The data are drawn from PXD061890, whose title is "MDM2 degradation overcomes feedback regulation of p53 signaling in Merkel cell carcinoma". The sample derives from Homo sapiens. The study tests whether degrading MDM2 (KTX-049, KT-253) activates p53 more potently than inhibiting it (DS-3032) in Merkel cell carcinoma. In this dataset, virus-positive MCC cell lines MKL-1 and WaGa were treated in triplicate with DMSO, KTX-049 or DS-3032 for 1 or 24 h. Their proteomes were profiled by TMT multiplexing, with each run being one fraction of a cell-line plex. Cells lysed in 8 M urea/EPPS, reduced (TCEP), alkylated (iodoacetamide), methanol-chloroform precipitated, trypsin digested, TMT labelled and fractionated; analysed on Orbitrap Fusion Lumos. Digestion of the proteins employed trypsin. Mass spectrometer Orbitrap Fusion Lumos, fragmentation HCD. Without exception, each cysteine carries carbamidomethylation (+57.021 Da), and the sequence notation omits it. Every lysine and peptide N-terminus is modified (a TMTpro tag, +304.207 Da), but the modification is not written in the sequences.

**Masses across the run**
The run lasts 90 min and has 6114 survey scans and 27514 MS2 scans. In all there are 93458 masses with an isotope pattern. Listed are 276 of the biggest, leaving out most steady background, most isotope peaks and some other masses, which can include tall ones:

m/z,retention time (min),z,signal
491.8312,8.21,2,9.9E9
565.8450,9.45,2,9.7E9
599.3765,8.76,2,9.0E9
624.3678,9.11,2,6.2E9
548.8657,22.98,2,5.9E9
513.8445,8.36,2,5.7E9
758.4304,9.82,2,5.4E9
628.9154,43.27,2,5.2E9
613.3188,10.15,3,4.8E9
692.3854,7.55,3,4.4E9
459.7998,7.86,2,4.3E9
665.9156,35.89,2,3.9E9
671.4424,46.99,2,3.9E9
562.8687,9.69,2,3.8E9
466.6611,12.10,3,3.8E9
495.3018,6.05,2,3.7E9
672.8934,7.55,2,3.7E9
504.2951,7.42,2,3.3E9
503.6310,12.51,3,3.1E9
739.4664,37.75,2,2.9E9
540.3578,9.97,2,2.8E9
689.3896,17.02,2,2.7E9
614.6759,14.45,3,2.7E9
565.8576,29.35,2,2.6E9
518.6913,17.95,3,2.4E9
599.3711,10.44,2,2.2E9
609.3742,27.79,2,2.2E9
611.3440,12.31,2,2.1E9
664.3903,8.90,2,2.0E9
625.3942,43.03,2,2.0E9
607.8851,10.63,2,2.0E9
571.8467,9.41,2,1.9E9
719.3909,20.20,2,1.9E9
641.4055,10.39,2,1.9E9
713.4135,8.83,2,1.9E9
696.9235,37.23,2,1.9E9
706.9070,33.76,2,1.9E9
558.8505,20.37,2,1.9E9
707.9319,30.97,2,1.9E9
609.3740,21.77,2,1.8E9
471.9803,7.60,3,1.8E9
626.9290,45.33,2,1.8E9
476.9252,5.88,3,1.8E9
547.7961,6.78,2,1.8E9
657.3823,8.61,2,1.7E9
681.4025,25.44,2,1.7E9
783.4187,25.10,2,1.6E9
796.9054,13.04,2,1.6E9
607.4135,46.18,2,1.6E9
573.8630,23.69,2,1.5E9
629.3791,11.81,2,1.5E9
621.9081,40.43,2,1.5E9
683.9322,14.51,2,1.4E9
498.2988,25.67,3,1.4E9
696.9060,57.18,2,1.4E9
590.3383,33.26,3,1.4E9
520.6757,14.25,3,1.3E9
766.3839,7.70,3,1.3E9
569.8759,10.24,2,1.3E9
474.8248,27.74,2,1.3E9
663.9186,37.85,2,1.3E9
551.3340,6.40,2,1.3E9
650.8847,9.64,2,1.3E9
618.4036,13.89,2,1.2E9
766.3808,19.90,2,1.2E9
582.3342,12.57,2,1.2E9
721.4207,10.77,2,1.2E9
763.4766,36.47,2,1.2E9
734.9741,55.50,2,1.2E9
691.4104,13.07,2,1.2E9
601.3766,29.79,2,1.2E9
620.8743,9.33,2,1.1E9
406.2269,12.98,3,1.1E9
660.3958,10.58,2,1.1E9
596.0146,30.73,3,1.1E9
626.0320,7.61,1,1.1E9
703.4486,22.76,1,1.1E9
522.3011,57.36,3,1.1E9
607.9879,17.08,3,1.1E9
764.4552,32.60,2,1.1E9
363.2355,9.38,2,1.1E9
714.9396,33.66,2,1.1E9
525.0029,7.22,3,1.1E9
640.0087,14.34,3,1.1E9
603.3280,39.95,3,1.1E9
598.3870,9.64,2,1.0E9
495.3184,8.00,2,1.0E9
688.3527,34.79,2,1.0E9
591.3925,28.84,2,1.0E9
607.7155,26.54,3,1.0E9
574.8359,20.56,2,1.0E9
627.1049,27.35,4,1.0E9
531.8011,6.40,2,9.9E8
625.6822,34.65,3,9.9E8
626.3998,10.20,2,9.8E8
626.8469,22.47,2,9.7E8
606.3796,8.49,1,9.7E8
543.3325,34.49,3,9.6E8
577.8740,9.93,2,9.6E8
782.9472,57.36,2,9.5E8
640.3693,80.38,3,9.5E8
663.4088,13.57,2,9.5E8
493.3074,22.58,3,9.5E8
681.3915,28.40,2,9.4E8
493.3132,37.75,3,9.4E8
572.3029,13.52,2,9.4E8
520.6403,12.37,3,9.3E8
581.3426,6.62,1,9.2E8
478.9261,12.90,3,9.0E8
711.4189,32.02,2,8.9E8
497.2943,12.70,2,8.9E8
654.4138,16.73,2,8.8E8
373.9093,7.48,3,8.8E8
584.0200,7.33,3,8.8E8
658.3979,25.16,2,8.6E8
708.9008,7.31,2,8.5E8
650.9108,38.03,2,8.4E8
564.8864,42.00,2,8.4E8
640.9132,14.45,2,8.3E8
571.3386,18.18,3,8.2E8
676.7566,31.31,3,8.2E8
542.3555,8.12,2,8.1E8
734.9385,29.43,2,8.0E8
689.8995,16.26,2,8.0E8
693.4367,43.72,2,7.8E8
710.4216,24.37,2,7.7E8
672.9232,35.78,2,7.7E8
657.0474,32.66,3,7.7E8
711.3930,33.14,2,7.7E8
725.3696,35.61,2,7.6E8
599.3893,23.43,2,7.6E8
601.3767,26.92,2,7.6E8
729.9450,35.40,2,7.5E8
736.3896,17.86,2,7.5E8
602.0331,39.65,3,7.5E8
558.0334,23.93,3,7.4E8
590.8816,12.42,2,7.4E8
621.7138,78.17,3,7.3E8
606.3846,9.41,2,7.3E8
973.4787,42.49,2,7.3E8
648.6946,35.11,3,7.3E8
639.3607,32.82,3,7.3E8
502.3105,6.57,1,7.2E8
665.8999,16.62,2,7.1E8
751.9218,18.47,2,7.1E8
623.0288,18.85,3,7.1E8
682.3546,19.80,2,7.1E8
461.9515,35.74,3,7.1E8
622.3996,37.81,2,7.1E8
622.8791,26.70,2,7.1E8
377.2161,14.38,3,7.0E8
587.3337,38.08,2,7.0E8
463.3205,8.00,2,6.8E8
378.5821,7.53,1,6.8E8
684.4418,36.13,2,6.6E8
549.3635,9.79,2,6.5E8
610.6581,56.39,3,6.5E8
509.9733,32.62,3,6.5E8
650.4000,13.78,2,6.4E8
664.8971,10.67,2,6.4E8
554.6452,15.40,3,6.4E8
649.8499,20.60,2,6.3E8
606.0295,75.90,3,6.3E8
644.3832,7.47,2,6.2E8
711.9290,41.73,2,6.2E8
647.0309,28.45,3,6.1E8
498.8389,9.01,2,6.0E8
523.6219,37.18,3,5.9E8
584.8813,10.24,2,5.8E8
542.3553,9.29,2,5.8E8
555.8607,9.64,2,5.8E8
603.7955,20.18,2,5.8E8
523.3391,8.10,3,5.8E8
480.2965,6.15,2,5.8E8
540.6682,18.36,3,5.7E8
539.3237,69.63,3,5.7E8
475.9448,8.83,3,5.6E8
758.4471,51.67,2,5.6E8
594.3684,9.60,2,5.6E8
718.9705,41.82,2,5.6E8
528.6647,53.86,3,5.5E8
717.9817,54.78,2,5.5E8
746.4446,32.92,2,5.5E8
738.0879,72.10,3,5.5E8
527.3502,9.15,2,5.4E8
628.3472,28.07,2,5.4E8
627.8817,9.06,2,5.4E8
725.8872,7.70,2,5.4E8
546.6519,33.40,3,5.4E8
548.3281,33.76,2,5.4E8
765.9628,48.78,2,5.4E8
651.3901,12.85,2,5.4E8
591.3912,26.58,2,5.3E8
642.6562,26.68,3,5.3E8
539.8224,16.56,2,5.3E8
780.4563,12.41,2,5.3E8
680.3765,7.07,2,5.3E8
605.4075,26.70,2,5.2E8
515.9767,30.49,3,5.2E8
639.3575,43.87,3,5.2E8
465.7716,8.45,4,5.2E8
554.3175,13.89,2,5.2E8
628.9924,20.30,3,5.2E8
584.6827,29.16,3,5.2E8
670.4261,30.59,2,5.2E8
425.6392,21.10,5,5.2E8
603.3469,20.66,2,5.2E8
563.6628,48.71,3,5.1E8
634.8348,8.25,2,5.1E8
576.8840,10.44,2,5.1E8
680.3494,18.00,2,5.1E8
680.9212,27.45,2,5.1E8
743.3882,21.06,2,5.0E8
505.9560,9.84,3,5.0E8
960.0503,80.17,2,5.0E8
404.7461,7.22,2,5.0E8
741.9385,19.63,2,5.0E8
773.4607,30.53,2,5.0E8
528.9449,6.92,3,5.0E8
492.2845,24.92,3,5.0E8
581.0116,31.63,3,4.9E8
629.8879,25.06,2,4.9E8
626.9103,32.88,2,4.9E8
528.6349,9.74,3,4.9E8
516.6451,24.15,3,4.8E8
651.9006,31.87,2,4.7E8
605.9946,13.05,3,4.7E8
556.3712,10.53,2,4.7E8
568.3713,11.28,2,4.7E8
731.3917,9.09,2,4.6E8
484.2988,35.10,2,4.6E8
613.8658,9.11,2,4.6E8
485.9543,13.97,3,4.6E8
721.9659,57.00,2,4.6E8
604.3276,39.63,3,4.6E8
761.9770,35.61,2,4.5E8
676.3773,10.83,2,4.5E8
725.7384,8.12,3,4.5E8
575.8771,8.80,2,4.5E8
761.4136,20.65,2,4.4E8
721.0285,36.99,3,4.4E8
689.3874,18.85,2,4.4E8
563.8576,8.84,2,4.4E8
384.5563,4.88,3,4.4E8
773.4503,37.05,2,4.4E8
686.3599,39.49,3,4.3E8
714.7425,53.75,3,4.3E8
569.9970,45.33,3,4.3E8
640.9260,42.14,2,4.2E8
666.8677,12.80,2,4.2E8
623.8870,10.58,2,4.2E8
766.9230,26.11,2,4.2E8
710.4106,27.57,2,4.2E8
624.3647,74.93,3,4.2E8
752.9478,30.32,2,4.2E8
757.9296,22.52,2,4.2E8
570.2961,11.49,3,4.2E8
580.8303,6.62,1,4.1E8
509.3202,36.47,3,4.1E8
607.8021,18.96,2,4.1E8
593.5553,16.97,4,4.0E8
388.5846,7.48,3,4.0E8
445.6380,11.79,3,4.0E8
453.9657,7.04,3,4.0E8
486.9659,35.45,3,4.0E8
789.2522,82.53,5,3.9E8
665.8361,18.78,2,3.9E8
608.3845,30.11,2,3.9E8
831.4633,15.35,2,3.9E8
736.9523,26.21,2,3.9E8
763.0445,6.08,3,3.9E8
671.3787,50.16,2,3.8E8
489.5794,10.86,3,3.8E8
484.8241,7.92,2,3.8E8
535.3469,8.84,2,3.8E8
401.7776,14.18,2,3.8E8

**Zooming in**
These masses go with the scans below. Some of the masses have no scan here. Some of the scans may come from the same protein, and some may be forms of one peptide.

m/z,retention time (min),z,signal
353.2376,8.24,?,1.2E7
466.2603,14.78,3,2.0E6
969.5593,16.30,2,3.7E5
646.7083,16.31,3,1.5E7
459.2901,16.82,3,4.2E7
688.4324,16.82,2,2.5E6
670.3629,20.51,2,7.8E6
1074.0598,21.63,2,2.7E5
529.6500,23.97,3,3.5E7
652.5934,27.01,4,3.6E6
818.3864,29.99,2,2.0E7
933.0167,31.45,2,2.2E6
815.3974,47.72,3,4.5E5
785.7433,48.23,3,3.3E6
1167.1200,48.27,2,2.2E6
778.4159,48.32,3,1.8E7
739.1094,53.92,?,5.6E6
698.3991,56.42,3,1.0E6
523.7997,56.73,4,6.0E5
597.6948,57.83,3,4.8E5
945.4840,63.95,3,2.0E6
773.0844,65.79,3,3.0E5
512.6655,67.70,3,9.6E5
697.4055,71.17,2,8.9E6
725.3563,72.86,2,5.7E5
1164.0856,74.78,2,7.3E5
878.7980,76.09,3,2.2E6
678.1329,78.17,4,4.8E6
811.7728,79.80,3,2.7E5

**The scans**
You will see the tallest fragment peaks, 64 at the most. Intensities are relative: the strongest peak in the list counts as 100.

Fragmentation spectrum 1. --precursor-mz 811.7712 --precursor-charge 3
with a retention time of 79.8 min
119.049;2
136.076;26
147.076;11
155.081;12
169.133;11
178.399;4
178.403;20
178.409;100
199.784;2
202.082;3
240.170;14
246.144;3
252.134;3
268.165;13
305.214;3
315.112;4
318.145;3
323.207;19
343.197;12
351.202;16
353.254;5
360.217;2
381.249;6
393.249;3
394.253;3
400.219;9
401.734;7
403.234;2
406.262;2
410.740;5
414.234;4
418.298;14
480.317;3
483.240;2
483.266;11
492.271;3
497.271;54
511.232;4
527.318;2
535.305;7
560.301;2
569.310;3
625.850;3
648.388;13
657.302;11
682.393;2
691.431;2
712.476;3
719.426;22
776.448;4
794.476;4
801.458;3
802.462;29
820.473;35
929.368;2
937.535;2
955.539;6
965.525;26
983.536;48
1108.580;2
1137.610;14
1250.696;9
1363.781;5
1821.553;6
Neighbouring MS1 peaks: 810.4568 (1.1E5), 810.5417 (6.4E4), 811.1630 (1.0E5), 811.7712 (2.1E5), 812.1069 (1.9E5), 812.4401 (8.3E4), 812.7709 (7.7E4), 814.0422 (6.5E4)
Ions assigned: {"Y immonium": 136.08, "y1": 147.08, "internal-PG": 155.08, "internal-SN": 202.08, "y2": 246.14, "internal-PGP": 252.13, "internal-PGI": 268.17, "whole tag": 305.21, "internal-CPG": 315.11, "internal-YPG": 318.15, "y3": 343.20, "internal-PGPV": 351.20, "internal-PGII": 381.25, "y4": 400.22, "b1": 406.26, "internal-IVSN": 414.23, "internal-PGIIV": 480.32, "y5": 497.27, "b2": 535.31, "b3": 648.39, "y6": 657.30, "a4": 691.43, "b4": 719.43, "b5-H2O": 802.46, "b5": 820.47, "a6": 955.54, "b6-H2O": 965.53, "b6": 983.54, "b8": 1137.61, "b9": 1250.70, "b10": 1363.78}
Match: TELATYPGIIVSNICPGPVQ (confidence 99%)
Protein: Dehydrogenase/reductase SDR family member 7 (DHRS7, Q9Y394)

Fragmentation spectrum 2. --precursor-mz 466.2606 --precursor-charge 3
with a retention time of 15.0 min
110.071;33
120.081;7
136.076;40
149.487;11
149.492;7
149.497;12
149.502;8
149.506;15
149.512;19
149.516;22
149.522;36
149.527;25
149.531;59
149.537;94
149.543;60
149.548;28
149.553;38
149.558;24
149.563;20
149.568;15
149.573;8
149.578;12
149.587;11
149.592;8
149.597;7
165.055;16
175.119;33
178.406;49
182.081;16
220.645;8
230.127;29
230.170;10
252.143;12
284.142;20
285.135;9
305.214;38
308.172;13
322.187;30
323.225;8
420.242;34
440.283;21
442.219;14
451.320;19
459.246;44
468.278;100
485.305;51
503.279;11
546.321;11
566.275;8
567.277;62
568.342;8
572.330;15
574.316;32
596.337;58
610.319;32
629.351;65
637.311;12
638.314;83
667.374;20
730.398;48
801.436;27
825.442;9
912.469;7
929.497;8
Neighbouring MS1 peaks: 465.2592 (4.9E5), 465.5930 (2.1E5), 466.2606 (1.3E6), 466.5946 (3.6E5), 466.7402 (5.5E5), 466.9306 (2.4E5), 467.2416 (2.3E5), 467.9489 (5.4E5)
Ions assigned: {"H immonium": 110.07, "F immonium": 120.08, "Y immonium": 136.08, "y1": 175.12, "y3++": 230.13, "whole tag": 305.21, "internal-GLH": 308.17, "y2": 322.19, "a1": 440.28, "y3-NH3": 442.22, "y3": 459.25, "b1": 468.28, "a2": 568.34, "y4": 572.33, "b2": 596.34, "y5": 629.35, "b3": 667.37, "y6": 730.40, "y7": 801.44, "b5": 825.44, "y8-NH3": 912.47, "y8": 929.50}
Match: YQATGLHFR (confidence 99%)
Protein: Ras GTPase-activating-like protein IQGAP3 (IQGAP3, Q86VI3)

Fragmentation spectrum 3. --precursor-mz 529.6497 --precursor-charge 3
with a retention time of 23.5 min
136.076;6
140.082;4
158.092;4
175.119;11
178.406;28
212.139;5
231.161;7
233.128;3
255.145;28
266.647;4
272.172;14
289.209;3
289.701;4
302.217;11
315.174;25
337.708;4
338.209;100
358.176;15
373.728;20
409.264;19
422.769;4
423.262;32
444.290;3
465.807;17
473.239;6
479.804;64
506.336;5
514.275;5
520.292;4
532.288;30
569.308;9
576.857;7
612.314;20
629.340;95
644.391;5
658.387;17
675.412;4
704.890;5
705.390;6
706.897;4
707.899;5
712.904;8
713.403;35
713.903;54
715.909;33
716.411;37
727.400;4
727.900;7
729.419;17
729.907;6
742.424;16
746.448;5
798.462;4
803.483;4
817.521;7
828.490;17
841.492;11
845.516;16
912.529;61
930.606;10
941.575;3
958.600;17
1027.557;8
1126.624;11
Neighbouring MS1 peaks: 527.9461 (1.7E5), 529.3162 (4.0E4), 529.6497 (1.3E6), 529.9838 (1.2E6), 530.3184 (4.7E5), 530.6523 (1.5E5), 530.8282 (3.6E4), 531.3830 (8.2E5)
Ions assigned: {"y1-NH3": 158.09, "y1": 175.12, "b1++": 231.16, "y2-NH3": 255.15, "y2": 272.17, "b4++": 423.26, "b5++": 479.80, "b8++": 658.39, "b4-NH3": 828.49, "b4": 845.52, "b5-NH3": 941.58, "b5": 958.60, "y9": 1126.62}
Match: RRLN(deam)ILEDPR (confidence 60%); alternatively RR(cit)LNILEDPR (confidence 25%); alternatively other (confidence 15%)
The fragments leave the site open.
Protein: Zinc finger protein neuro-d4 (DPF1, Q92782)

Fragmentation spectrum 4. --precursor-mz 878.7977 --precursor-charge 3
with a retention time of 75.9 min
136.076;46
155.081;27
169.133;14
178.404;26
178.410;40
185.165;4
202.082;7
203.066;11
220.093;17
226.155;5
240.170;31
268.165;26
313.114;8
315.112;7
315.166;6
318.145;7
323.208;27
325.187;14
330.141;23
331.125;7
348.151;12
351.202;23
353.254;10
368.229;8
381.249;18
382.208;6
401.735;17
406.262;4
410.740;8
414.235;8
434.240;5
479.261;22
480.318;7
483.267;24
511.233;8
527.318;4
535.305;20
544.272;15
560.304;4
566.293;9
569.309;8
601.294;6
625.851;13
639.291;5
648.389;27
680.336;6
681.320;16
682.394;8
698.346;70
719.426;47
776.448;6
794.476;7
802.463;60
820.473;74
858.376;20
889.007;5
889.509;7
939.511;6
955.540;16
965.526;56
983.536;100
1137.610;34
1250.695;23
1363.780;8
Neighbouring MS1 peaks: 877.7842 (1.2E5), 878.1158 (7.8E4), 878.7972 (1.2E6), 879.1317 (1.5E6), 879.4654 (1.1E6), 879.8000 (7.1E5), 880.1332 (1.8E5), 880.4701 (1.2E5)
Against scan 1, the neutral mass is about 201.08 Da heavier. Recurring here: scan 1's b2, b3, b4, b5, b6, b8, b9 and b10. Moved by the same mass: scan 1's y1 to 348.15 (y3 here), y3 to 544.27 (y5 here), y4 to 601.29 (y6 here), y5 to 698.35 (y7 here), y6 to 858.38 (y8 here).
Ions assigned: {"Y immonium": 136.08, "internal-PG": 155.08, "y2-H2O": 202.08, "y2-NH3": 203.07, "y2": 220.09, "internal-PGI": 268.17, "internal-CPG": 315.11, "internal-SNI": 315.17, "internal-YPG": 318.15, "internal-PVQ": 325.19, "y3-H2O": 330.14, "y3-NH3": 331.13, "y3": 348.15, "internal-PGPV": 351.20, "internal-PGII": 381.25, "internal-GPVQ": 382.21, "b1": 406.26, "internal-IVSN": 414.24, "internal-PGPVQ": 479.26, "internal-PGIIV": 480.32, "b2": 535.31, "y5": 544.27, "internal-PGPVQS": 566.29, "y6": 601.29, "b3": 648.39, "y7-H2O": 680.34, "y7-NH3": 681.32, "y7": 698.35, "b4": 719.43, "b5-H2O": 802.46, "b5": 820.47, "y8": 858.38, "a6": 955.54, "b6-H2O": 965.53, "b6": 983.54, "b8": 1137.61, "b9": 1250.70, "b10": 1363.78}
Match: TELATYPGIIVSNICPGPVQSN (confidence 99%)
Protein: Dehydrogenase/reductase SDR family member 7 (DHRS7, Q9Y394)

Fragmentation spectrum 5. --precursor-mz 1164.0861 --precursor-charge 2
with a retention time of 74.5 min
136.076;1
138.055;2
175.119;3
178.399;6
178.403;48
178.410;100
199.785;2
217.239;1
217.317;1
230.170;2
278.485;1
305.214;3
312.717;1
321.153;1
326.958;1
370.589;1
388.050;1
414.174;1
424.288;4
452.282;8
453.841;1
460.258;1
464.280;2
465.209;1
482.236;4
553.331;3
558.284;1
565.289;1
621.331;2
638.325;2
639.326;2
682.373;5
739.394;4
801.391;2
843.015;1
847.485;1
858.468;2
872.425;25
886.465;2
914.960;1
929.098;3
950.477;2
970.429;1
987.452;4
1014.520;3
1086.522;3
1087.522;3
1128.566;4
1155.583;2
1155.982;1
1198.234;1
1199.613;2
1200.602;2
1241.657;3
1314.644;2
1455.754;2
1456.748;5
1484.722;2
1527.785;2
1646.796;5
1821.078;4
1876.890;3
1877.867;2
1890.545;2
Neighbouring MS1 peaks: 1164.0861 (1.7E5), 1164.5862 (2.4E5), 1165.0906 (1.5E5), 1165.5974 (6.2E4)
Ions assigned: {"Y immonium": 136.08, "y1": 175.12, "whole tag": 305.21, "y2-NH3": 321.15, "a1": 424.29, "b1": 452.28, "y4-NH3": 465.21, "y4": 482.24, "b2": 553.33, "y6": 638.33, "b3": 682.37, "b4": 739.39, "y7": 801.39, "a5": 858.47, "y8": 872.43, "b5": 886.47, "y9-NH3": 970.43, "y9": 987.45, "b6": 1014.52, "y10": 1086.52, "y10 13C": 1087.52, "b7": 1128.57, "prec-NH3++": 1155.58, "y11": 1199.61, "b8": 1241.66, "b10": 1455.75}
Match: FTEGFQNIVDAYGVGSYR (confidence 99%)
Protein: V-type proton ATPase 116 kDa subunit a 2 (ATP6V0A2, Q9Y487)

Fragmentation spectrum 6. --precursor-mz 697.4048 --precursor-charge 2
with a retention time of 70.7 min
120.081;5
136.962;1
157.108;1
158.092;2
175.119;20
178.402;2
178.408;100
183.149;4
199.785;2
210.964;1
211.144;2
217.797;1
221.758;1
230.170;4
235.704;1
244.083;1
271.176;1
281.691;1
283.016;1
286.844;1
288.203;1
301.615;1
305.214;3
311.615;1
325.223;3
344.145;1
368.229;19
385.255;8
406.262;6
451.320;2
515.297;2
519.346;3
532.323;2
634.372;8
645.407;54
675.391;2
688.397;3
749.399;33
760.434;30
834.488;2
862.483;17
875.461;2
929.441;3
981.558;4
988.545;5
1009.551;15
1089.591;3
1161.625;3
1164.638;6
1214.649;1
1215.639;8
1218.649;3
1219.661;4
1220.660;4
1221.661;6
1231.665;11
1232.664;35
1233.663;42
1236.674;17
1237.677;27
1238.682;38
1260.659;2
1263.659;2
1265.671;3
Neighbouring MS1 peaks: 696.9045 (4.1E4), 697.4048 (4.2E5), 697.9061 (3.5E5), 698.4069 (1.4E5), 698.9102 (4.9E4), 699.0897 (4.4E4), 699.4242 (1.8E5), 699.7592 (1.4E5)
Ions assigned: {"F immonium": 120.08, "y1-H2O": 157.11, "y1-NH3": 158.09, "y1": 175.12, "y2-NH3": 271.18, "y2": 288.20, "whole tag": 305.21, "internal-LDD": 344.15, "y3-NH3": 368.23, "y3": 385.26, "b1": 406.26, "y4-NH3": 515.30, "b2": 519.35, "y4": 532.32, "b3": 634.37, "y5": 645.41, "prec-H2O++": 688.40, "b4": 749.40, "y6": 760.43, "a5": 834.49, "b5": 862.48, "y7": 875.46, "a6": 981.56, "y8": 988.55, "b6": 1009.55}
Match: TLDDLFPLR (confidence 99%)
Protein: 5'-3' exoribonuclease 1 (XRN1, Q8IZH2)

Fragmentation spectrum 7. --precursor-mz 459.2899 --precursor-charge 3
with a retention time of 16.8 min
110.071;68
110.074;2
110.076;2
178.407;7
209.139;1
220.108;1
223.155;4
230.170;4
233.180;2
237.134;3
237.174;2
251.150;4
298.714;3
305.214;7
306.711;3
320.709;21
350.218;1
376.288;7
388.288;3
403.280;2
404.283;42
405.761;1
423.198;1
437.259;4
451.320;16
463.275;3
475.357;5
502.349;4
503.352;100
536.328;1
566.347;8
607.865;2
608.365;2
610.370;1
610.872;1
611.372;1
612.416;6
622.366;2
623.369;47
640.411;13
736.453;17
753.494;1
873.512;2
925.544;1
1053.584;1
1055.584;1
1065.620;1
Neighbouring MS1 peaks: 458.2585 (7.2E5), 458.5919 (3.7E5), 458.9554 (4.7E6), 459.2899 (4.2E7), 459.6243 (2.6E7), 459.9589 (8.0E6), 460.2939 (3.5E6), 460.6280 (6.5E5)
Ions assigned: {"H immonium": 110.07, "internal-VH-CO": 209.14, "internal-HL-CO": 223.16, "internal-VH": 237.13, "internal-HL": 251.15, "whole tag": 305.21, "b3++": 320.71, "internal-VHL": 350.22, "a1": 376.29, "b1": 404.28, "b5++": 405.76, "internal-HLGD": 423.20, "y5++": 437.26, "y1": 451.32, "b6++": 463.28, "a2": 475.36, "b2": 503.35, "y2": 566.35, "a3": 612.42, "y3": 623.37, "b3": 640.41, "y4": 736.45, "b4": 753.49, "y5": 873.51, "b6": 925.54}
Match: VVHLGDK (confidence 99%)
Protein: 5'-3' exoribonuclease 1 (XRN1, Q8IZH2)

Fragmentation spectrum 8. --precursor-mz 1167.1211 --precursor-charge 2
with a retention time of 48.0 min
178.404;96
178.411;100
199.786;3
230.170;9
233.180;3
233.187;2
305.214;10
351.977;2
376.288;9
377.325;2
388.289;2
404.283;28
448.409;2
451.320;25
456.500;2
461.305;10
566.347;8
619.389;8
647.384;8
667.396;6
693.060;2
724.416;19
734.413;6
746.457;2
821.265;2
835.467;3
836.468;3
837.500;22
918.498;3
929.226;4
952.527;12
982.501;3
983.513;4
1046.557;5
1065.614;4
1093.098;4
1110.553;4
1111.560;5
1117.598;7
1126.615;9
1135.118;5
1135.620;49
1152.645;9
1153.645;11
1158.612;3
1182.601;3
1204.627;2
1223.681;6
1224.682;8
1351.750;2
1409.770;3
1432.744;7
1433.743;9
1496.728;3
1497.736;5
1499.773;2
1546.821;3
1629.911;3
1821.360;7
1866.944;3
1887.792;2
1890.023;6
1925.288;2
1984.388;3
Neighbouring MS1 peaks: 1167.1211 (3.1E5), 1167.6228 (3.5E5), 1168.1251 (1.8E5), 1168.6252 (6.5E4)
Ions assigned: {"whole tag": 305.21, "a1": 376.29, "b1": 404.28, "y1": 451.32, "b2": 461.31, "y2": 566.35, "a3": 619.39, "b3": 647.38, "y3": 667.40, "y4": 724.42, "b4": 734.41, "b5": 835.47, "y5": 837.50, "b6-CH4SO": 918.50, "y6": 952.53, "b6": 982.50, "b6 13C": 983.51, "b7-CH4SO": 1046.56, "y7": 1065.61, "b7": 1110.55, "b7 13C": 1111.56, "b8-CH4SO": 1117.60, "prec-CH4SO++": 1135.12, "y8-NH3": 1135.62, "y8": 1152.65, "y8 13C": 1153.65, "prec-NH3++": 1158.61, "b9-CH4SO": 1204.63, "y9": 1223.68, "y9 13C": 1224.68, "y10": 1351.75, "b11-CH4SO": 1432.74, "b11-CH4SO 13C": 1433.74, "b11": 1496.73}
Match: VGWSTM(ox)QASLDLGTDK (confidence 99%)
Protein: ATP-dependent RNA helicase DDX1 (DDX1, Q92499)

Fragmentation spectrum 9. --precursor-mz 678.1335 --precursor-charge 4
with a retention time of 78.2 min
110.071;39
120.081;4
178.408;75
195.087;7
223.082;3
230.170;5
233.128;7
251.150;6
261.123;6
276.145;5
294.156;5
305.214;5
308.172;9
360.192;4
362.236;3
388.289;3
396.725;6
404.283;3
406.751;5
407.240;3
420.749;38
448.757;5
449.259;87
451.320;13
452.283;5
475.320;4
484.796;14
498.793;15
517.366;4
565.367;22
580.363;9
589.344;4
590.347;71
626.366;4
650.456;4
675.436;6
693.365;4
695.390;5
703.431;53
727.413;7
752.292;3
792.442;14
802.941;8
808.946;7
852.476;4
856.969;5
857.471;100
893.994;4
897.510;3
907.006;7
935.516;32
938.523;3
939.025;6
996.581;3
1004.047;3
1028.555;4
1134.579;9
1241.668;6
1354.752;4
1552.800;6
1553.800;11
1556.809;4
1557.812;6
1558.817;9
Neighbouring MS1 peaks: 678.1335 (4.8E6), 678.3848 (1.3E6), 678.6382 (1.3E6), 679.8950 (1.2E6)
Ions assigned: none made
Match: no peptide assigned

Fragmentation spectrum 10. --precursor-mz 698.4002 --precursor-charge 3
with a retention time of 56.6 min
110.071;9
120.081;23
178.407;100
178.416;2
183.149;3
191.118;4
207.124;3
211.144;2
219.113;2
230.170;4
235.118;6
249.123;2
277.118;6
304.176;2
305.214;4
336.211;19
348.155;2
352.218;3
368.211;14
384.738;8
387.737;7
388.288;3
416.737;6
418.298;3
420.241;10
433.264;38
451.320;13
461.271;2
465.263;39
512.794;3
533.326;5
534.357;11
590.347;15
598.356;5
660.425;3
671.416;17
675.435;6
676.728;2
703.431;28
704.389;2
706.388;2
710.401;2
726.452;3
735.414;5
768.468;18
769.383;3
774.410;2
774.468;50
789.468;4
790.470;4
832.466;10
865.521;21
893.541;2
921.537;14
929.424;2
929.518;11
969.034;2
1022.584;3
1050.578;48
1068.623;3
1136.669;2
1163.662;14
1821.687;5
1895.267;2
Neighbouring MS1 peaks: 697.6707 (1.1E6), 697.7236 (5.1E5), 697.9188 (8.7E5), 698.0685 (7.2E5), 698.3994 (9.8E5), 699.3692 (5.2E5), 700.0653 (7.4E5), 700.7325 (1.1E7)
Ions assigned: {"H immonium": 110.07, "F immonium": 120.08, "internal-IP-CO": 183.15, "internal-AF-CO": 191.12, "internal-PH-CO": 207.12, "internal-IP": 211.14, "internal-AF": 219.11, "internal-PH": 235.12, "internal-FE-CO": 249.12, "internal-FE": 277.12, "whole tag": 305.21, "y3-CH4SO++": 336.21, "internal-AFE": 348.16, "y3++": 368.21, "y4-CH4SO++": 384.74, "y4++": 416.74, "b1": 420.24, "y5-CH4SO++": 433.26, "y1": 451.32, "y5++": 465.26, "b2": 533.33, "y2-CH4SO": 534.36, "b3": 590.35, "y2": 598.36, "y3-CH4SO": 671.42, "a4": 675.44, "prec-CH4SO+++": 676.73, "b4": 703.43, "y3": 735.41, "y4-CH4SO": 768.47, "b5": 774.47, "y4": 832.47, "y5-CH4SO": 865.52, "a6": 893.54, "b6": 921.54, "y5": 929.52, "a7": 1022.58, "b7": 1050.58, "b8": 1163.66}
Match: DLGLAFEIPPHM(ox)K selected as M+1 (confidence 99%)
Protein: ATP-dependent RNA helicase DDX1 (DDX1, Q92499)

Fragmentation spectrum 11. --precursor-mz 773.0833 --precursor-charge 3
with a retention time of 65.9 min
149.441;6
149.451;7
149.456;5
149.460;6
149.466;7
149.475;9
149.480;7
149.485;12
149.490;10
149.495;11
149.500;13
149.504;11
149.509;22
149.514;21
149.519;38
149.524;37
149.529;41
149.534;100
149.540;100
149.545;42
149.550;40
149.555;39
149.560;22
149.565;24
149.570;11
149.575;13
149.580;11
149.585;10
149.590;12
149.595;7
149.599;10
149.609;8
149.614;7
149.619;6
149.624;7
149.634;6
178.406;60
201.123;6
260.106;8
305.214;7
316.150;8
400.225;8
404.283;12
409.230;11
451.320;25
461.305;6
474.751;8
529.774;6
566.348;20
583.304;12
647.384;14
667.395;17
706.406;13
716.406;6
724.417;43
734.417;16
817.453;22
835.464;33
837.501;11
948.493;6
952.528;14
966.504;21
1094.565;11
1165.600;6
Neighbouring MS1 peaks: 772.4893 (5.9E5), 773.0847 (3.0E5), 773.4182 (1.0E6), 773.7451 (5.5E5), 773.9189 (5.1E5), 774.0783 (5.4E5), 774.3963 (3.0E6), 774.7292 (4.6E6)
Compared with scan 8, this peptide measures about 16.00 Da lighter. Shared peaks include scan 8's b4, b5, y1, y2, y3, y4, y5 and y6. Shifted by that mass: that scan's b6 to 966.50, b7 to 1094.57.
Ions assigned: {"whole tag": 305.21, "internal-SLD": 316.15, "b1": 404.28, "y1": 451.32, "b2": 461.31, "y2": 566.35, "b3": 647.38, "y3": 667.40, "y4-H2O": 706.41, "b4-H2O": 716.41, "y4": 724.42, "b4": 734.42, "b5-H2O": 817.45, "b5": 835.46, "y5": 837.50, "b6-H2O": 948.49, "y6": 952.53, "b6": 966.50, "b7": 1094.57, "b8": 1165.60}
Match: VGWSTMQASLDLGTDK (confidence 99%)
Protein: ATP-dependent RNA helicase DDX1 (DDX1, Q92499)

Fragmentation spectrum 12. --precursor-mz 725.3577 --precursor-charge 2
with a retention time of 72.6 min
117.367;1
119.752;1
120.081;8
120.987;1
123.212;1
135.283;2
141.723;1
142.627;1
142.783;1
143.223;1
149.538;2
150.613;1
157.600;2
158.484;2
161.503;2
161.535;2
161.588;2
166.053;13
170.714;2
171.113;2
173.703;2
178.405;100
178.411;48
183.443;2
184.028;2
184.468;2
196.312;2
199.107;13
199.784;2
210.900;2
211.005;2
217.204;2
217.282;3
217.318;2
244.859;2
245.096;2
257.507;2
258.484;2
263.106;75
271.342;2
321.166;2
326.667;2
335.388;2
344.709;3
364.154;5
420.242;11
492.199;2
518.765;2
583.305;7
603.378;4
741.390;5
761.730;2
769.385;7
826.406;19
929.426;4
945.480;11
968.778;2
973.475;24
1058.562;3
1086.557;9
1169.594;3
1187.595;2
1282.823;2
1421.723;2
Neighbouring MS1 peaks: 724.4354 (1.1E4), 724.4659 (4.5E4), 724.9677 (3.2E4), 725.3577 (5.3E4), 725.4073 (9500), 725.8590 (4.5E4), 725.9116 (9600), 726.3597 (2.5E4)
Ions assigned: {"F immonium": 120.08, "y1": 166.05, "y2-CH4SO": 199.11, "y2-H2O": 245.10, "y2": 263.11, "y3": 364.15, "b1": 420.24, "b2": 583.31, "a3": 741.39, "b3": 769.39, "b4": 826.41, "a5": 945.48, "b5": 973.48, "a6": 1058.56, "b6": 1086.56, "b7-H2O": 1169.59, "b7": 1187.60}
Match: DYWGFLTPM(ox) (confidence 99%)
Protein: Kelch repeat and BTB domain-containing protein 8 (KBTBD8, Q8NFY9)

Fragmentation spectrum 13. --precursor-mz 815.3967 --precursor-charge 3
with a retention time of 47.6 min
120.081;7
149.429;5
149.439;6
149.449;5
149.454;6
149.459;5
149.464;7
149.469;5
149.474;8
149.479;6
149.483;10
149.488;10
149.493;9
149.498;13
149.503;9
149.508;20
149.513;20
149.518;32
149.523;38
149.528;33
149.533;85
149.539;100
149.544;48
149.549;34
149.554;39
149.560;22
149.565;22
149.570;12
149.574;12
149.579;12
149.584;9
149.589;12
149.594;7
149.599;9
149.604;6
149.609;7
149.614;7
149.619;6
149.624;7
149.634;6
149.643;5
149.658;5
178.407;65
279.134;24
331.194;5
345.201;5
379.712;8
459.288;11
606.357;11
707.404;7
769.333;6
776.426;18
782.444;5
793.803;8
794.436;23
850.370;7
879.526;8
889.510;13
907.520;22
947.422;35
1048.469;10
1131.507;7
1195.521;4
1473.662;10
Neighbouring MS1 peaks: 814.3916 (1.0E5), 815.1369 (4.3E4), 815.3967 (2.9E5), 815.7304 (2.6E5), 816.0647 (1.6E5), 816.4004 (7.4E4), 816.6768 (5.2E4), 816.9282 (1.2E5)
Ions assigned: none made
Match: not identified

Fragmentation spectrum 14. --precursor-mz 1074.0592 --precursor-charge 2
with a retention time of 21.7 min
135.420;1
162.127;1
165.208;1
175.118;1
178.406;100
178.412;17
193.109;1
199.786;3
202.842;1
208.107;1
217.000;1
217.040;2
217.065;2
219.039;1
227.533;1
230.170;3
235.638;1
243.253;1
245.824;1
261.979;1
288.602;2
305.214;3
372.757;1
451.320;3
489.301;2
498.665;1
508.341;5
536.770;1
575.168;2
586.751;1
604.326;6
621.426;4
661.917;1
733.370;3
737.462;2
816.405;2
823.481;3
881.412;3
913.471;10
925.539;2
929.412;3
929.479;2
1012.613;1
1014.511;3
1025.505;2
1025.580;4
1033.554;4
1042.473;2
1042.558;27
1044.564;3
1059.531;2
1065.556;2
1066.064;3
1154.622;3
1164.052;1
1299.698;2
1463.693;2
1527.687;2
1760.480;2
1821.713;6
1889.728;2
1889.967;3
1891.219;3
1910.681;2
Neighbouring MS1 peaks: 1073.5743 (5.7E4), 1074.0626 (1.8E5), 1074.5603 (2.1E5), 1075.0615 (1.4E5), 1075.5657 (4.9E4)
Ions assigned: {"whole tag": 305.21, "y1": 451.32, "b2": 489.30, "y2": 508.34, "b3": 604.33, "y3": 621.43, "b4": 733.37, "b5-CH4SO": 816.41, "y5": 823.48, "y7": 1025.58, "y8": 1154.62}
Match: PSDEM(ox)IETTSDLGK (confidence 90%)
Protein: Zinc finger MYM-type protein 1 (ZMYM1, Q5SVZ6)

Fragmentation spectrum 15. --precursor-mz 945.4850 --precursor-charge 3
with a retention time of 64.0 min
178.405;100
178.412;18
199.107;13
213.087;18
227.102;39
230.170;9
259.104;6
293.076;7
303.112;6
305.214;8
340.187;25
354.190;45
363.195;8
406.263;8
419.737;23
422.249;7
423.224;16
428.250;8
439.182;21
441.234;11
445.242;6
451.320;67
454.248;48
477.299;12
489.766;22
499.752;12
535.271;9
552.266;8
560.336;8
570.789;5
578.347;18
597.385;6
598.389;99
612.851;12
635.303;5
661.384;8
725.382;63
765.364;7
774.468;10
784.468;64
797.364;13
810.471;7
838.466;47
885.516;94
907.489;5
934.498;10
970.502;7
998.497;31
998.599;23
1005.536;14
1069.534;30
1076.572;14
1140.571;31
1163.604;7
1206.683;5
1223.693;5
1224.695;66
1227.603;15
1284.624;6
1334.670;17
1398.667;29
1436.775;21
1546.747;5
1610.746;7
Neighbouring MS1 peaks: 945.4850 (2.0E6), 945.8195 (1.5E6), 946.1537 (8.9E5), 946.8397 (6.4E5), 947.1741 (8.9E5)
Ions assigned: {"internal-PE-CO": 199.11, "internal-PD": 213.09, "internal-PE": 227.10, "internal-SGN": 259.10, "internal-CAA": 303.11, "whole tag": 305.21, "internal-PEI": 340.19, "b1": 406.26, "internal-PDPE": 439.18, "internal-PEIT": 441.23, "y1": 451.32, "b2": 477.30, "internal-PDPEI": 552.27, "b3-H2O": 560.34, "b3": 578.35, "y2": 598.39, "y7++": 612.85, "b4-CH4SO": 661.38, "b4": 725.38, "b5-CH4SO": 774.47, "y3": 784.47, "a5": 810.47, "b5": 838.47, "y4": 885.52, "b6-CH4SO": 934.50, "a6": 970.50, "b6": 998.50, "y5": 998.60, "b7-CH4SO": 1005.54, "b7": 1069.53, "b8-CH4SO": 1076.57, "b8": 1140.57, "b9-CH4SO": 1163.60, "y7-H2O": 1206.68, "y7": 1224.70, "b9": 1227.60, "b10": 1284.62, "b11-CH4SO": 1334.67, "b11": 1398.67, "y9": 1436.78, "b13-CH4SO": 1546.75, "b13": 1610.75}
Match: TATM(ox)LCAASGNPDPEITWFK (confidence 99%)
Protein: Receptor-type tyrosine-protein phosphatase S (PTPRS, Q13332) (or a close relative)

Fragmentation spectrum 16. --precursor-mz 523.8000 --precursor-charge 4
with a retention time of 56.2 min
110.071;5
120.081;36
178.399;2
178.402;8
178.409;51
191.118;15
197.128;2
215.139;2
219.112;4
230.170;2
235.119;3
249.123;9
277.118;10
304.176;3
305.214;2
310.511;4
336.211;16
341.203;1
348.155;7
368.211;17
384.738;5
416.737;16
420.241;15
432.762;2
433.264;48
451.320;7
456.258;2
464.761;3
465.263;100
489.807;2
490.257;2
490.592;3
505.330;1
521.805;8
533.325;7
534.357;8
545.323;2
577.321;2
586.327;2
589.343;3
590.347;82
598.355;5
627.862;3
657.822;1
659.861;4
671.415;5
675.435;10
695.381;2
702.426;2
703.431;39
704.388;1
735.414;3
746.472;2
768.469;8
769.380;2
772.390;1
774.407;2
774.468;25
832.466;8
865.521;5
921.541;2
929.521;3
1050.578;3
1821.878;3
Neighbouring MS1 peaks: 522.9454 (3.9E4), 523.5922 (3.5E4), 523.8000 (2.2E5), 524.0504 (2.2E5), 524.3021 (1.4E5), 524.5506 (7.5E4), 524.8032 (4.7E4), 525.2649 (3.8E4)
Ions assigned: {"H immonium": 110.07, "F immonium": 120.08, "internal-AF-CO": 191.12, "internal-AF": 219.11, "internal-PH": 235.12, "internal-FE-CO": 249.12, "internal-FE": 277.12, "whole tag": 305.21, "y5+++": 310.51, "y3-CH4SO++": 336.21, "internal-AFE": 348.16, "y3++": 368.21, "y4-CH4SO++": 384.74, "y4++": 416.74, "b1": 420.24, "y5-CH4SO++": 433.26, "y1": 451.32, "y5++": 465.26, "y6-CH4SO++": 489.81, "a2": 505.33, "y6++": 521.81, "b2": 533.33, "y2-CH4SO": 534.36, "y7-H2O++": 577.32, "y7++": 586.33, "b3": 590.35, "y2": 598.36, "y8-CH4SO++": 627.86, "y8++": 659.86, "y3-CH4SO": 671.42, "a4": 675.44, "y9++": 695.38, "b4": 703.43, "y3": 735.41, "a5": 746.47, "y4-CH4SO": 768.47, "b5": 774.47, "y4": 832.47, "y5-CH4SO": 865.52, "b6": 921.54, "y5": 929.52, "b7": 1050.58}
Match: DLGLAFEIPPHM(ox)K (confidence 99%)
Protein: ATP-dependent RNA helicase DDX1 (DDX1, Q92499)

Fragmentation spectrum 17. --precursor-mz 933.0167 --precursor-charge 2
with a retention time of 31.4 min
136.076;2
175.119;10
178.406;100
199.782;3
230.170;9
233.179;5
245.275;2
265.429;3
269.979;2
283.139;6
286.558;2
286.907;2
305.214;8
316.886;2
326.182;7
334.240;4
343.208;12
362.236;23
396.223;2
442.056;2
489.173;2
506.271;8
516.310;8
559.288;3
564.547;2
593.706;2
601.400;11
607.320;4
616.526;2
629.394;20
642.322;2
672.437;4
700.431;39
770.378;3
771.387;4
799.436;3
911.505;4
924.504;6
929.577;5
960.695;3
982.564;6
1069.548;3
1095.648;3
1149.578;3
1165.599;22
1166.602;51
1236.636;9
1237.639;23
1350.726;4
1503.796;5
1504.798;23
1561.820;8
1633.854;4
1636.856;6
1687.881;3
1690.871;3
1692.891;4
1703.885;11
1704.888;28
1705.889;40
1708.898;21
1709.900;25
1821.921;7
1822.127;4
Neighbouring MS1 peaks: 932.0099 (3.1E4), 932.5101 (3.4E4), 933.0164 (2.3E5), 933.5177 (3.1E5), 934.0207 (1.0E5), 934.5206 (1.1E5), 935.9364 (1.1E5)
Ions assigned: {"Y immonium": 136.08, "y1": 175.12, "internal-PGQ": 283.14, "whole tag": 305.21, "y3-NH3": 326.18, "a1": 334.24, "y3": 343.21, "b1": 362.24, "internal-PGQI": 396.22, "y4": 506.27, "b3": 516.31, "internal-PGQIY": 559.29, "a4": 601.40, "y5": 607.32, "b4": 629.39, "a5": 672.44, "b5": 700.43, "y6": 770.38, "prec-NH3++": 924.50, "b8": 982.56, "b9": 1095.65, "y10": 1165.60, "y11": 1236.64, "y14": 1503.80, "b12-H2O": 1504.80}
Match: GPGLAPGQIYTYPAR (confidence 50%); alternatively GPGLAPGQLYTYPAR (confidence 50%)
The I/L forms fit the peaks equally well.
Protein: Zinc finger protein neuro-d4 (DPF1, Q92782) (or a close relative)

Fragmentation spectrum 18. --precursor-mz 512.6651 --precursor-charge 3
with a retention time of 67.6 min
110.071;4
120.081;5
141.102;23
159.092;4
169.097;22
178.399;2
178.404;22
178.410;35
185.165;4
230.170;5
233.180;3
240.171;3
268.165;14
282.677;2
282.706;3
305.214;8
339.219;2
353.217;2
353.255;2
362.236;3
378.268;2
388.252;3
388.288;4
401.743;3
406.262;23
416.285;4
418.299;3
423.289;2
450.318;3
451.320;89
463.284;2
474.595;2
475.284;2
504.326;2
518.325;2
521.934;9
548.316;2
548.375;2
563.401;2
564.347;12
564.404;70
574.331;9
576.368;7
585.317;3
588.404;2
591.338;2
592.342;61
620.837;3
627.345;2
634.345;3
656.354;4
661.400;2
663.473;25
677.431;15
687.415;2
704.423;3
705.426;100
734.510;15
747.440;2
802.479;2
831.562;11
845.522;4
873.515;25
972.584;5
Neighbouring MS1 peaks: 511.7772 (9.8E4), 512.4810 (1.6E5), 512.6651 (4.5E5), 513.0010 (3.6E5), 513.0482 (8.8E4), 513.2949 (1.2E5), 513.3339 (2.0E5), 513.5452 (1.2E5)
Ions assigned: {"internal-PA-CO": 141.10, "W immonium": 159.09, "internal-PA": 169.10, "internal-PAV": 268.17, "y2++": 282.71, "whole tag": 305.21, "a1": 378.27, "b1": 406.26, "y5++": 416.29, "y1": 451.32, "a2": 564.35, "y2": 564.40, "b2-H2O": 574.33, "b2": 592.34, "y3": 663.47, "a3": 677.43, "b3-H2O": 687.42, "b3": 705.43, "y4": 734.51, "b4": 802.48, "y5": 831.56, "a5": 845.52, "b5": 873.52, "b6": 972.58}
Match: TWLPAVIK (confidence 99%)
Protein: Ras GTPase-activating-like protein IQGAP3 (IQGAP3, Q86VI3)

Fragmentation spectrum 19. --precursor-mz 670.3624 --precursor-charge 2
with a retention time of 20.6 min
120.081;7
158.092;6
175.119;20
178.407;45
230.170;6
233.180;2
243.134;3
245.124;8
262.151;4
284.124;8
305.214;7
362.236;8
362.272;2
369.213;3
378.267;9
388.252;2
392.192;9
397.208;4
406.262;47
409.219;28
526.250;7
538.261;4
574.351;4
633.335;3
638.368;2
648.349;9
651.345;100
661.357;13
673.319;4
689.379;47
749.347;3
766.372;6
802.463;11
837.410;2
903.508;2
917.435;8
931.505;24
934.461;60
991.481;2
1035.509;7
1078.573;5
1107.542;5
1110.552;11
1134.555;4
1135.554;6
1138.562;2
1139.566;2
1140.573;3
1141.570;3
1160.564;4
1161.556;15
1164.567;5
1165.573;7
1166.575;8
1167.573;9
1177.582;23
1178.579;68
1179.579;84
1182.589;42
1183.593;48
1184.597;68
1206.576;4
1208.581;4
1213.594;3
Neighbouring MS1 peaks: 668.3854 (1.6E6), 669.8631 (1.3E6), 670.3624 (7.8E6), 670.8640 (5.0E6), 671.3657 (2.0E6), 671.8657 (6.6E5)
Ions assigned: {"F immonium": 120.08, "y1-NH3": 158.09, "y1": 175.12, "internal-LE": 243.13, "y2-NH3": 245.12, "y2": 262.15, "internal-PAD": 284.12, "whole tag": 305.21, "a1": 378.27, "y3-NH3": 392.19, "internal-PADL": 397.21, "b1": 406.26, "y3": 409.22, "internal-PADLE": 526.25, "y4": 538.26, "b3": 574.35, "y5-H2O": 633.34, "y5": 651.35, "prec-H2O++": 661.36, "internal-PADLEF": 673.32, "b4": 689.38, "y6-NH3": 749.35, "y6": 766.37, "b5": 802.46, "y7": 837.41, "a6": 903.51, "y8-NH3": 917.44, "b6": 931.51, "y8": 934.46, "b7": 1078.57}
Match: TPADLEFSR (confidence 99%)
Protein: Zinc finger and SCAN domain-containing protein 18 (ZSCAN18, Q8TBC5)

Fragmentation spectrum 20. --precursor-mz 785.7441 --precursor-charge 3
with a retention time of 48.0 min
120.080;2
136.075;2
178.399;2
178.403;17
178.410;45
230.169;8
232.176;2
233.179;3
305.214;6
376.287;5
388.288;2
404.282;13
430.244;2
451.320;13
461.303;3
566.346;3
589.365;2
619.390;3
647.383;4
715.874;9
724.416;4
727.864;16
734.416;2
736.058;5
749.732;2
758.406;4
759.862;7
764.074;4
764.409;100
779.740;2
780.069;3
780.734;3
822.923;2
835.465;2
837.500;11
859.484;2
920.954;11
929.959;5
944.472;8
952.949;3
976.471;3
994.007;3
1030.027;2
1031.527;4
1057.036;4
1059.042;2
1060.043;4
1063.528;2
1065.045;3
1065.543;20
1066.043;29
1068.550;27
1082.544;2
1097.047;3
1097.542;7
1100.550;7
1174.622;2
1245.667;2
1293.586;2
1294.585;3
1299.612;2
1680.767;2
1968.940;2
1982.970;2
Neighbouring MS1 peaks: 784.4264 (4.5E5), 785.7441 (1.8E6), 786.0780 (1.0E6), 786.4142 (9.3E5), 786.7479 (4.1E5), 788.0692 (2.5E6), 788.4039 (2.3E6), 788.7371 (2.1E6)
Against scan 8, the neutral mass is about 21.98 Da heavier. Recurring here: scan 8's b2, b3, b4, b5, y1, y2, y4 and y5. Shifted by that mass: scan 8's y8 to 1174.62, y9 to 1245.67.
Ions assigned: {"whole tag": 305.21, "a1": 376.29, "b1": 404.28, "y1": 451.32, "b2": 461.30, "y2": 566.35, "a3": 619.39, "b3": 647.38, "y4": 724.42, "b4": 734.42, "prec-CH4SO+++": 764.41, "prec-H2O+++": 779.74, "prec-NH3+++": 780.07, "b5": 835.47, "y5": 837.50, "y15-CH4SO++": 944.47, "y15++": 976.47, "y8": 1174.62, "y9": 1245.67}
Match: VGWSTM(ox)QASLDLGTDK, carrying a sodium ion in place of a proton (+21.982 Da) at an undetermined site (confidence 90%)
Protein: ATP-dependent RNA helicase DDX1 (DDX1, Q92499)

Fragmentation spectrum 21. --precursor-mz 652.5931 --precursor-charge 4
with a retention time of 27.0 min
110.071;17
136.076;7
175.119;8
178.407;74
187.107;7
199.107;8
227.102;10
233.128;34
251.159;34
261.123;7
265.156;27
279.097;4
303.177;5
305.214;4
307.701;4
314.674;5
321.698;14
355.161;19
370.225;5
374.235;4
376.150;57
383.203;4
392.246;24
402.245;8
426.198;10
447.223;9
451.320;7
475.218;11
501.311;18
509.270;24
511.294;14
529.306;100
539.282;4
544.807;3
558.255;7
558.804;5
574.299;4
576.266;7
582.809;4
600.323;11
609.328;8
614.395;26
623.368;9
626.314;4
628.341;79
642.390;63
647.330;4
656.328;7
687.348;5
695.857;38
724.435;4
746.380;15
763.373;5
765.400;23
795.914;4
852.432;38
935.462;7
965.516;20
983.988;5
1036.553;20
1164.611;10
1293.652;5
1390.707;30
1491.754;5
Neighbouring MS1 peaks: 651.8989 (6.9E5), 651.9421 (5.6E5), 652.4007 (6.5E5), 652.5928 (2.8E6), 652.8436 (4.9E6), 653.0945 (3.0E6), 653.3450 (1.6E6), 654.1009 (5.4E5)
Ions assigned: {"H immonium": 110.07, "Y immonium": 136.08, "y1": 175.12, "internal-TP": 199.11, "internal-PE": 227.10, "internal-PY-CO": 233.13, "internal-PY": 261.12, "b2++": 265.16, "internal-YD": 279.10, "y2": 303.18, "whole tag": 305.21, "y5++": 314.67, "b3++": 321.70, "internal-PEQ": 355.16, "b4++": 370.23, "internal-PYD": 376.15, "y6++": 383.20, "b1": 392.25, "y3": 402.25, "internal-PEQA": 426.20, "internal-PYDV": 475.22, "a2": 501.31, "b6++": 509.27, "b2-H2O": 511.29, "b2": 529.31, "internal-PEQAL": 539.28, "b7++": 558.80, "y10-NH3++": 574.30, "internal-PYDVT": 576.27, "y10++": 582.81, "b8-H2O++": 600.32, "b8++": 609.33, "a3": 614.40, "internal-PEQALS": 626.31, "y5": 628.34, "b3": 642.39, "y11++": 647.33, "y12-NH3++": 687.35, "y12++": 695.86, "y13++": 746.38, "y6": 765.40, "y14++": 795.91, "y7": 852.43, "y8": 965.52, "y9": 1036.55, "y10": 1164.61, "y11": 1293.65, "y12": 1390.71, "y13": 1491.75}
Match: SHLPYDVTPEQALSHPEVQR (confidence 99%)
Protein: Ras GTPase-activating-like protein IQGAP3 (IQGAP3, Q86VI3)

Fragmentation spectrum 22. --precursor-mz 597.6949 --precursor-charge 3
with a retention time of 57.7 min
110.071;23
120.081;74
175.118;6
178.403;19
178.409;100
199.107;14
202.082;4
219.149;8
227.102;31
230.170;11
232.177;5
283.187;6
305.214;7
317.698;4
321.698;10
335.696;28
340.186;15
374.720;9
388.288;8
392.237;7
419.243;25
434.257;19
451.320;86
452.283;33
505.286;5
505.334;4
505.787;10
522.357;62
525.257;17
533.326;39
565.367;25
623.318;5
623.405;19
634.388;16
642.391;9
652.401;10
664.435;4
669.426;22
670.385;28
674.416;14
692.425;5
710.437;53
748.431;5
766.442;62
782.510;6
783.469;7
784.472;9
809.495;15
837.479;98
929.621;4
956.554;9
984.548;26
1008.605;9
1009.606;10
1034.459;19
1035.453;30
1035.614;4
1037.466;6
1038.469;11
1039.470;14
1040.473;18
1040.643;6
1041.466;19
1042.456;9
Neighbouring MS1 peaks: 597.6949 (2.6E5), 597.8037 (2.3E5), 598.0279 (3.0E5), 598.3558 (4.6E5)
Ions assigned: {"H immonium": 110.07, "F immonium": 120.08, "whole tag": 305.21, "b3++": 335.70, "internal-LPE": 340.19, "b4++": 392.24, "b1": 434.26, "y1": 451.32, "b6++": 505.29, "a2": 505.33, "y2": 522.36, "b2": 533.33, "a3": 642.39, "y3-NH3": 652.40, "y3": 669.43, "b3": 670.39, "y4": 782.51, "b4": 783.47, "y6": 1008.61, "y6 13C": 1009.61}
Match: EVHLPEIFAK (confidence 99%)
Protein: Kelch repeat and BTB domain-containing protein 8 (KBTBD8, Q8NFY9)

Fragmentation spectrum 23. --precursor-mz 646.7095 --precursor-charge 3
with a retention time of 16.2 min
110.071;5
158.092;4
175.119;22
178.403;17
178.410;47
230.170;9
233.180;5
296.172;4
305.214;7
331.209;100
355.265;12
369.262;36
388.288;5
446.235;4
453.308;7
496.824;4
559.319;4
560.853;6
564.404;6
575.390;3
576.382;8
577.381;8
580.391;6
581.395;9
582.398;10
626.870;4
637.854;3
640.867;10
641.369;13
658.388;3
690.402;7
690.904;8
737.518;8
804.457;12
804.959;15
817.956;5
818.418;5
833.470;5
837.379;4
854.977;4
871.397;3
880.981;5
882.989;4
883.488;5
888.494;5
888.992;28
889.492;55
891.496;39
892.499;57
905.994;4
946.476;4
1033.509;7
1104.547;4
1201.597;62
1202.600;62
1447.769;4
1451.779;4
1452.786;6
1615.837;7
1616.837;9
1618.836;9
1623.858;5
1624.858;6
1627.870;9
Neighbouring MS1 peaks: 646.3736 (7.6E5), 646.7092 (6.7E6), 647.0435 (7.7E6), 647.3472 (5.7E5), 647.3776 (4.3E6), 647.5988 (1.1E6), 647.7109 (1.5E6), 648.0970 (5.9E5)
Ions assigned: {"y1-NH3": 158.09, "y1": 175.12, "whole tag": 305.21, "y3": 331.21, "b1++": 369.26, "y4": 446.24, "b3++": 453.31, "b4++": 496.82, "y5": 559.32, "b5++": 560.85, "b6++": 640.87, "b6++ 13C": 641.37, "y6": 658.39, "b7++": 690.40, "b7++ 13C": 690.90, "b1": 737.52, "b9++": 804.46, "b9++ 13C": 804.96, "y7": 818.42, "y8": 946.48, "y9": 1033.51, "y10": 1104.55, "y11": 1201.60, "y11 13C": 1202.60}
Match: KPASQCVLDGVR (confidence 99%)
Protein: Inhibitor of nuclear factor kappa-B kinase subunit alpha (CHUK, O15111)

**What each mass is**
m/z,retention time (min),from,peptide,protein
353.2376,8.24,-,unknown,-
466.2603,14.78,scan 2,YQATGLHFR,IQGAP3
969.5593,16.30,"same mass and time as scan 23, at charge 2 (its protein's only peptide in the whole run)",KPASQCVLDGVR,CHUK (rests on one peptide)
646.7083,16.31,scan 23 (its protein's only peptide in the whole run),KPASQCVLDGVR,CHUK (rests on one peptide)
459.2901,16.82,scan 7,VVHLGDK,XRN1
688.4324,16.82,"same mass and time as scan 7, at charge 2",VVHLGDK,XRN1
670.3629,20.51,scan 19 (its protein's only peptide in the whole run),TPADLEFSR,ZSCAN18 (rests on one peptide)
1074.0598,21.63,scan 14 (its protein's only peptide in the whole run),PSDEM(ox)IETTSDLGK,ZMYM1 (rests on one peptide)
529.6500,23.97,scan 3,RRLN(deam)ILEDPR (site uncertain),DPF1
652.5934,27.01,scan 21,SHLPYDVTPEQALSHPEVQR,IQGAP3
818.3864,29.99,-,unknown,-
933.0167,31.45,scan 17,GPGLAPGQIYTYPAR (I or L uncertain),DPF1 (or a close relative)
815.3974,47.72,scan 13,unknown,-
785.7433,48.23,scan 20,VGWSTM(ox)QASLDLGTDK with a sodium ion in place of a proton (+21.982 Da); the site is not settled,DDX1
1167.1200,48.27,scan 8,VGWSTM(ox)QASLDLGTDK,DDX1
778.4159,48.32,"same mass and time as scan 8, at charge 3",VGWSTM(ox)QASLDLGTDK,DDX1
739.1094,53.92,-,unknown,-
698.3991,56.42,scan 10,DLGLAFEIPPHM(ox)K selected as M+1,DDX1
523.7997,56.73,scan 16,DLGLAFEIPPHM(ox)K,DDX1
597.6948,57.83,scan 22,EVHLPEIFAK,KBTBD8
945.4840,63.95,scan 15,TATM(ox)LCAASGNPDPEITWFK,PTPRS (or a close relative)
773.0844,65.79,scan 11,VGWSTMQASLDLGTDK,DDX1
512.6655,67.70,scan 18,TWLPAVIK,IQGAP3
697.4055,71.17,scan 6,TLDDLFPLR,XRN1
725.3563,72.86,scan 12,DYWGFLTPM(ox),KBTBD8
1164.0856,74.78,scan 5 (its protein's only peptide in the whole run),FTEGFQNIVDAYGVGSYR,ATP6V0A2 (rests on one peptide)
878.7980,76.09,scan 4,TELATYPGIIVSNICPGPVQSN,DHRS7
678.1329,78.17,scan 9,unknown,-
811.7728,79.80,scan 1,TELATYPGIIVSNICPGPVQ,DHRS7

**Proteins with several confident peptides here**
- Scans 1 and 4: 2 peptides of Dehydrogenase/reductase SDR family member 7 (DHRS7, Q9Y394). These scans cover residues 219-240 of its 339 residues.
- Scans 2, 18 and 21: 3 peptides of Ras GTPase-activating-like protein IQGAP3 (IQGAP3, Q86VI3). These scans cover residues 93-101, 759-766 and 1094-1113 of its 1631 residues.
- Scans 3 and 17: 2 peptides of Zinc finger protein neuro-d4 (DPF1, Q92782). These scans cover residues 62-76 and 82-91 of its 387 residues. 1 of the peptides could also come from a close relative.
- Scans 6 and 7: 2 peptides of 5'-3' exoribonuclease 1 (XRN1, Q8IZH2). These scans cover residues 759-765 and 848-856 of its 1706 residues.
- Scans 8, 10, 11, 16 and 20: 2 peptides of ATP-dependent RNA helicase DDX1 (DDX1, Q92499). These scans cover residues 147-162 and 211-223 of its 740 residues.
- Scans 12 and 22: 2 peptides of Kelch repeat and BTB domain-containing protein 8 (KBTBD8, Q8NFY9). These scans cover residues 229-238 and 459-467 of its 601 residues.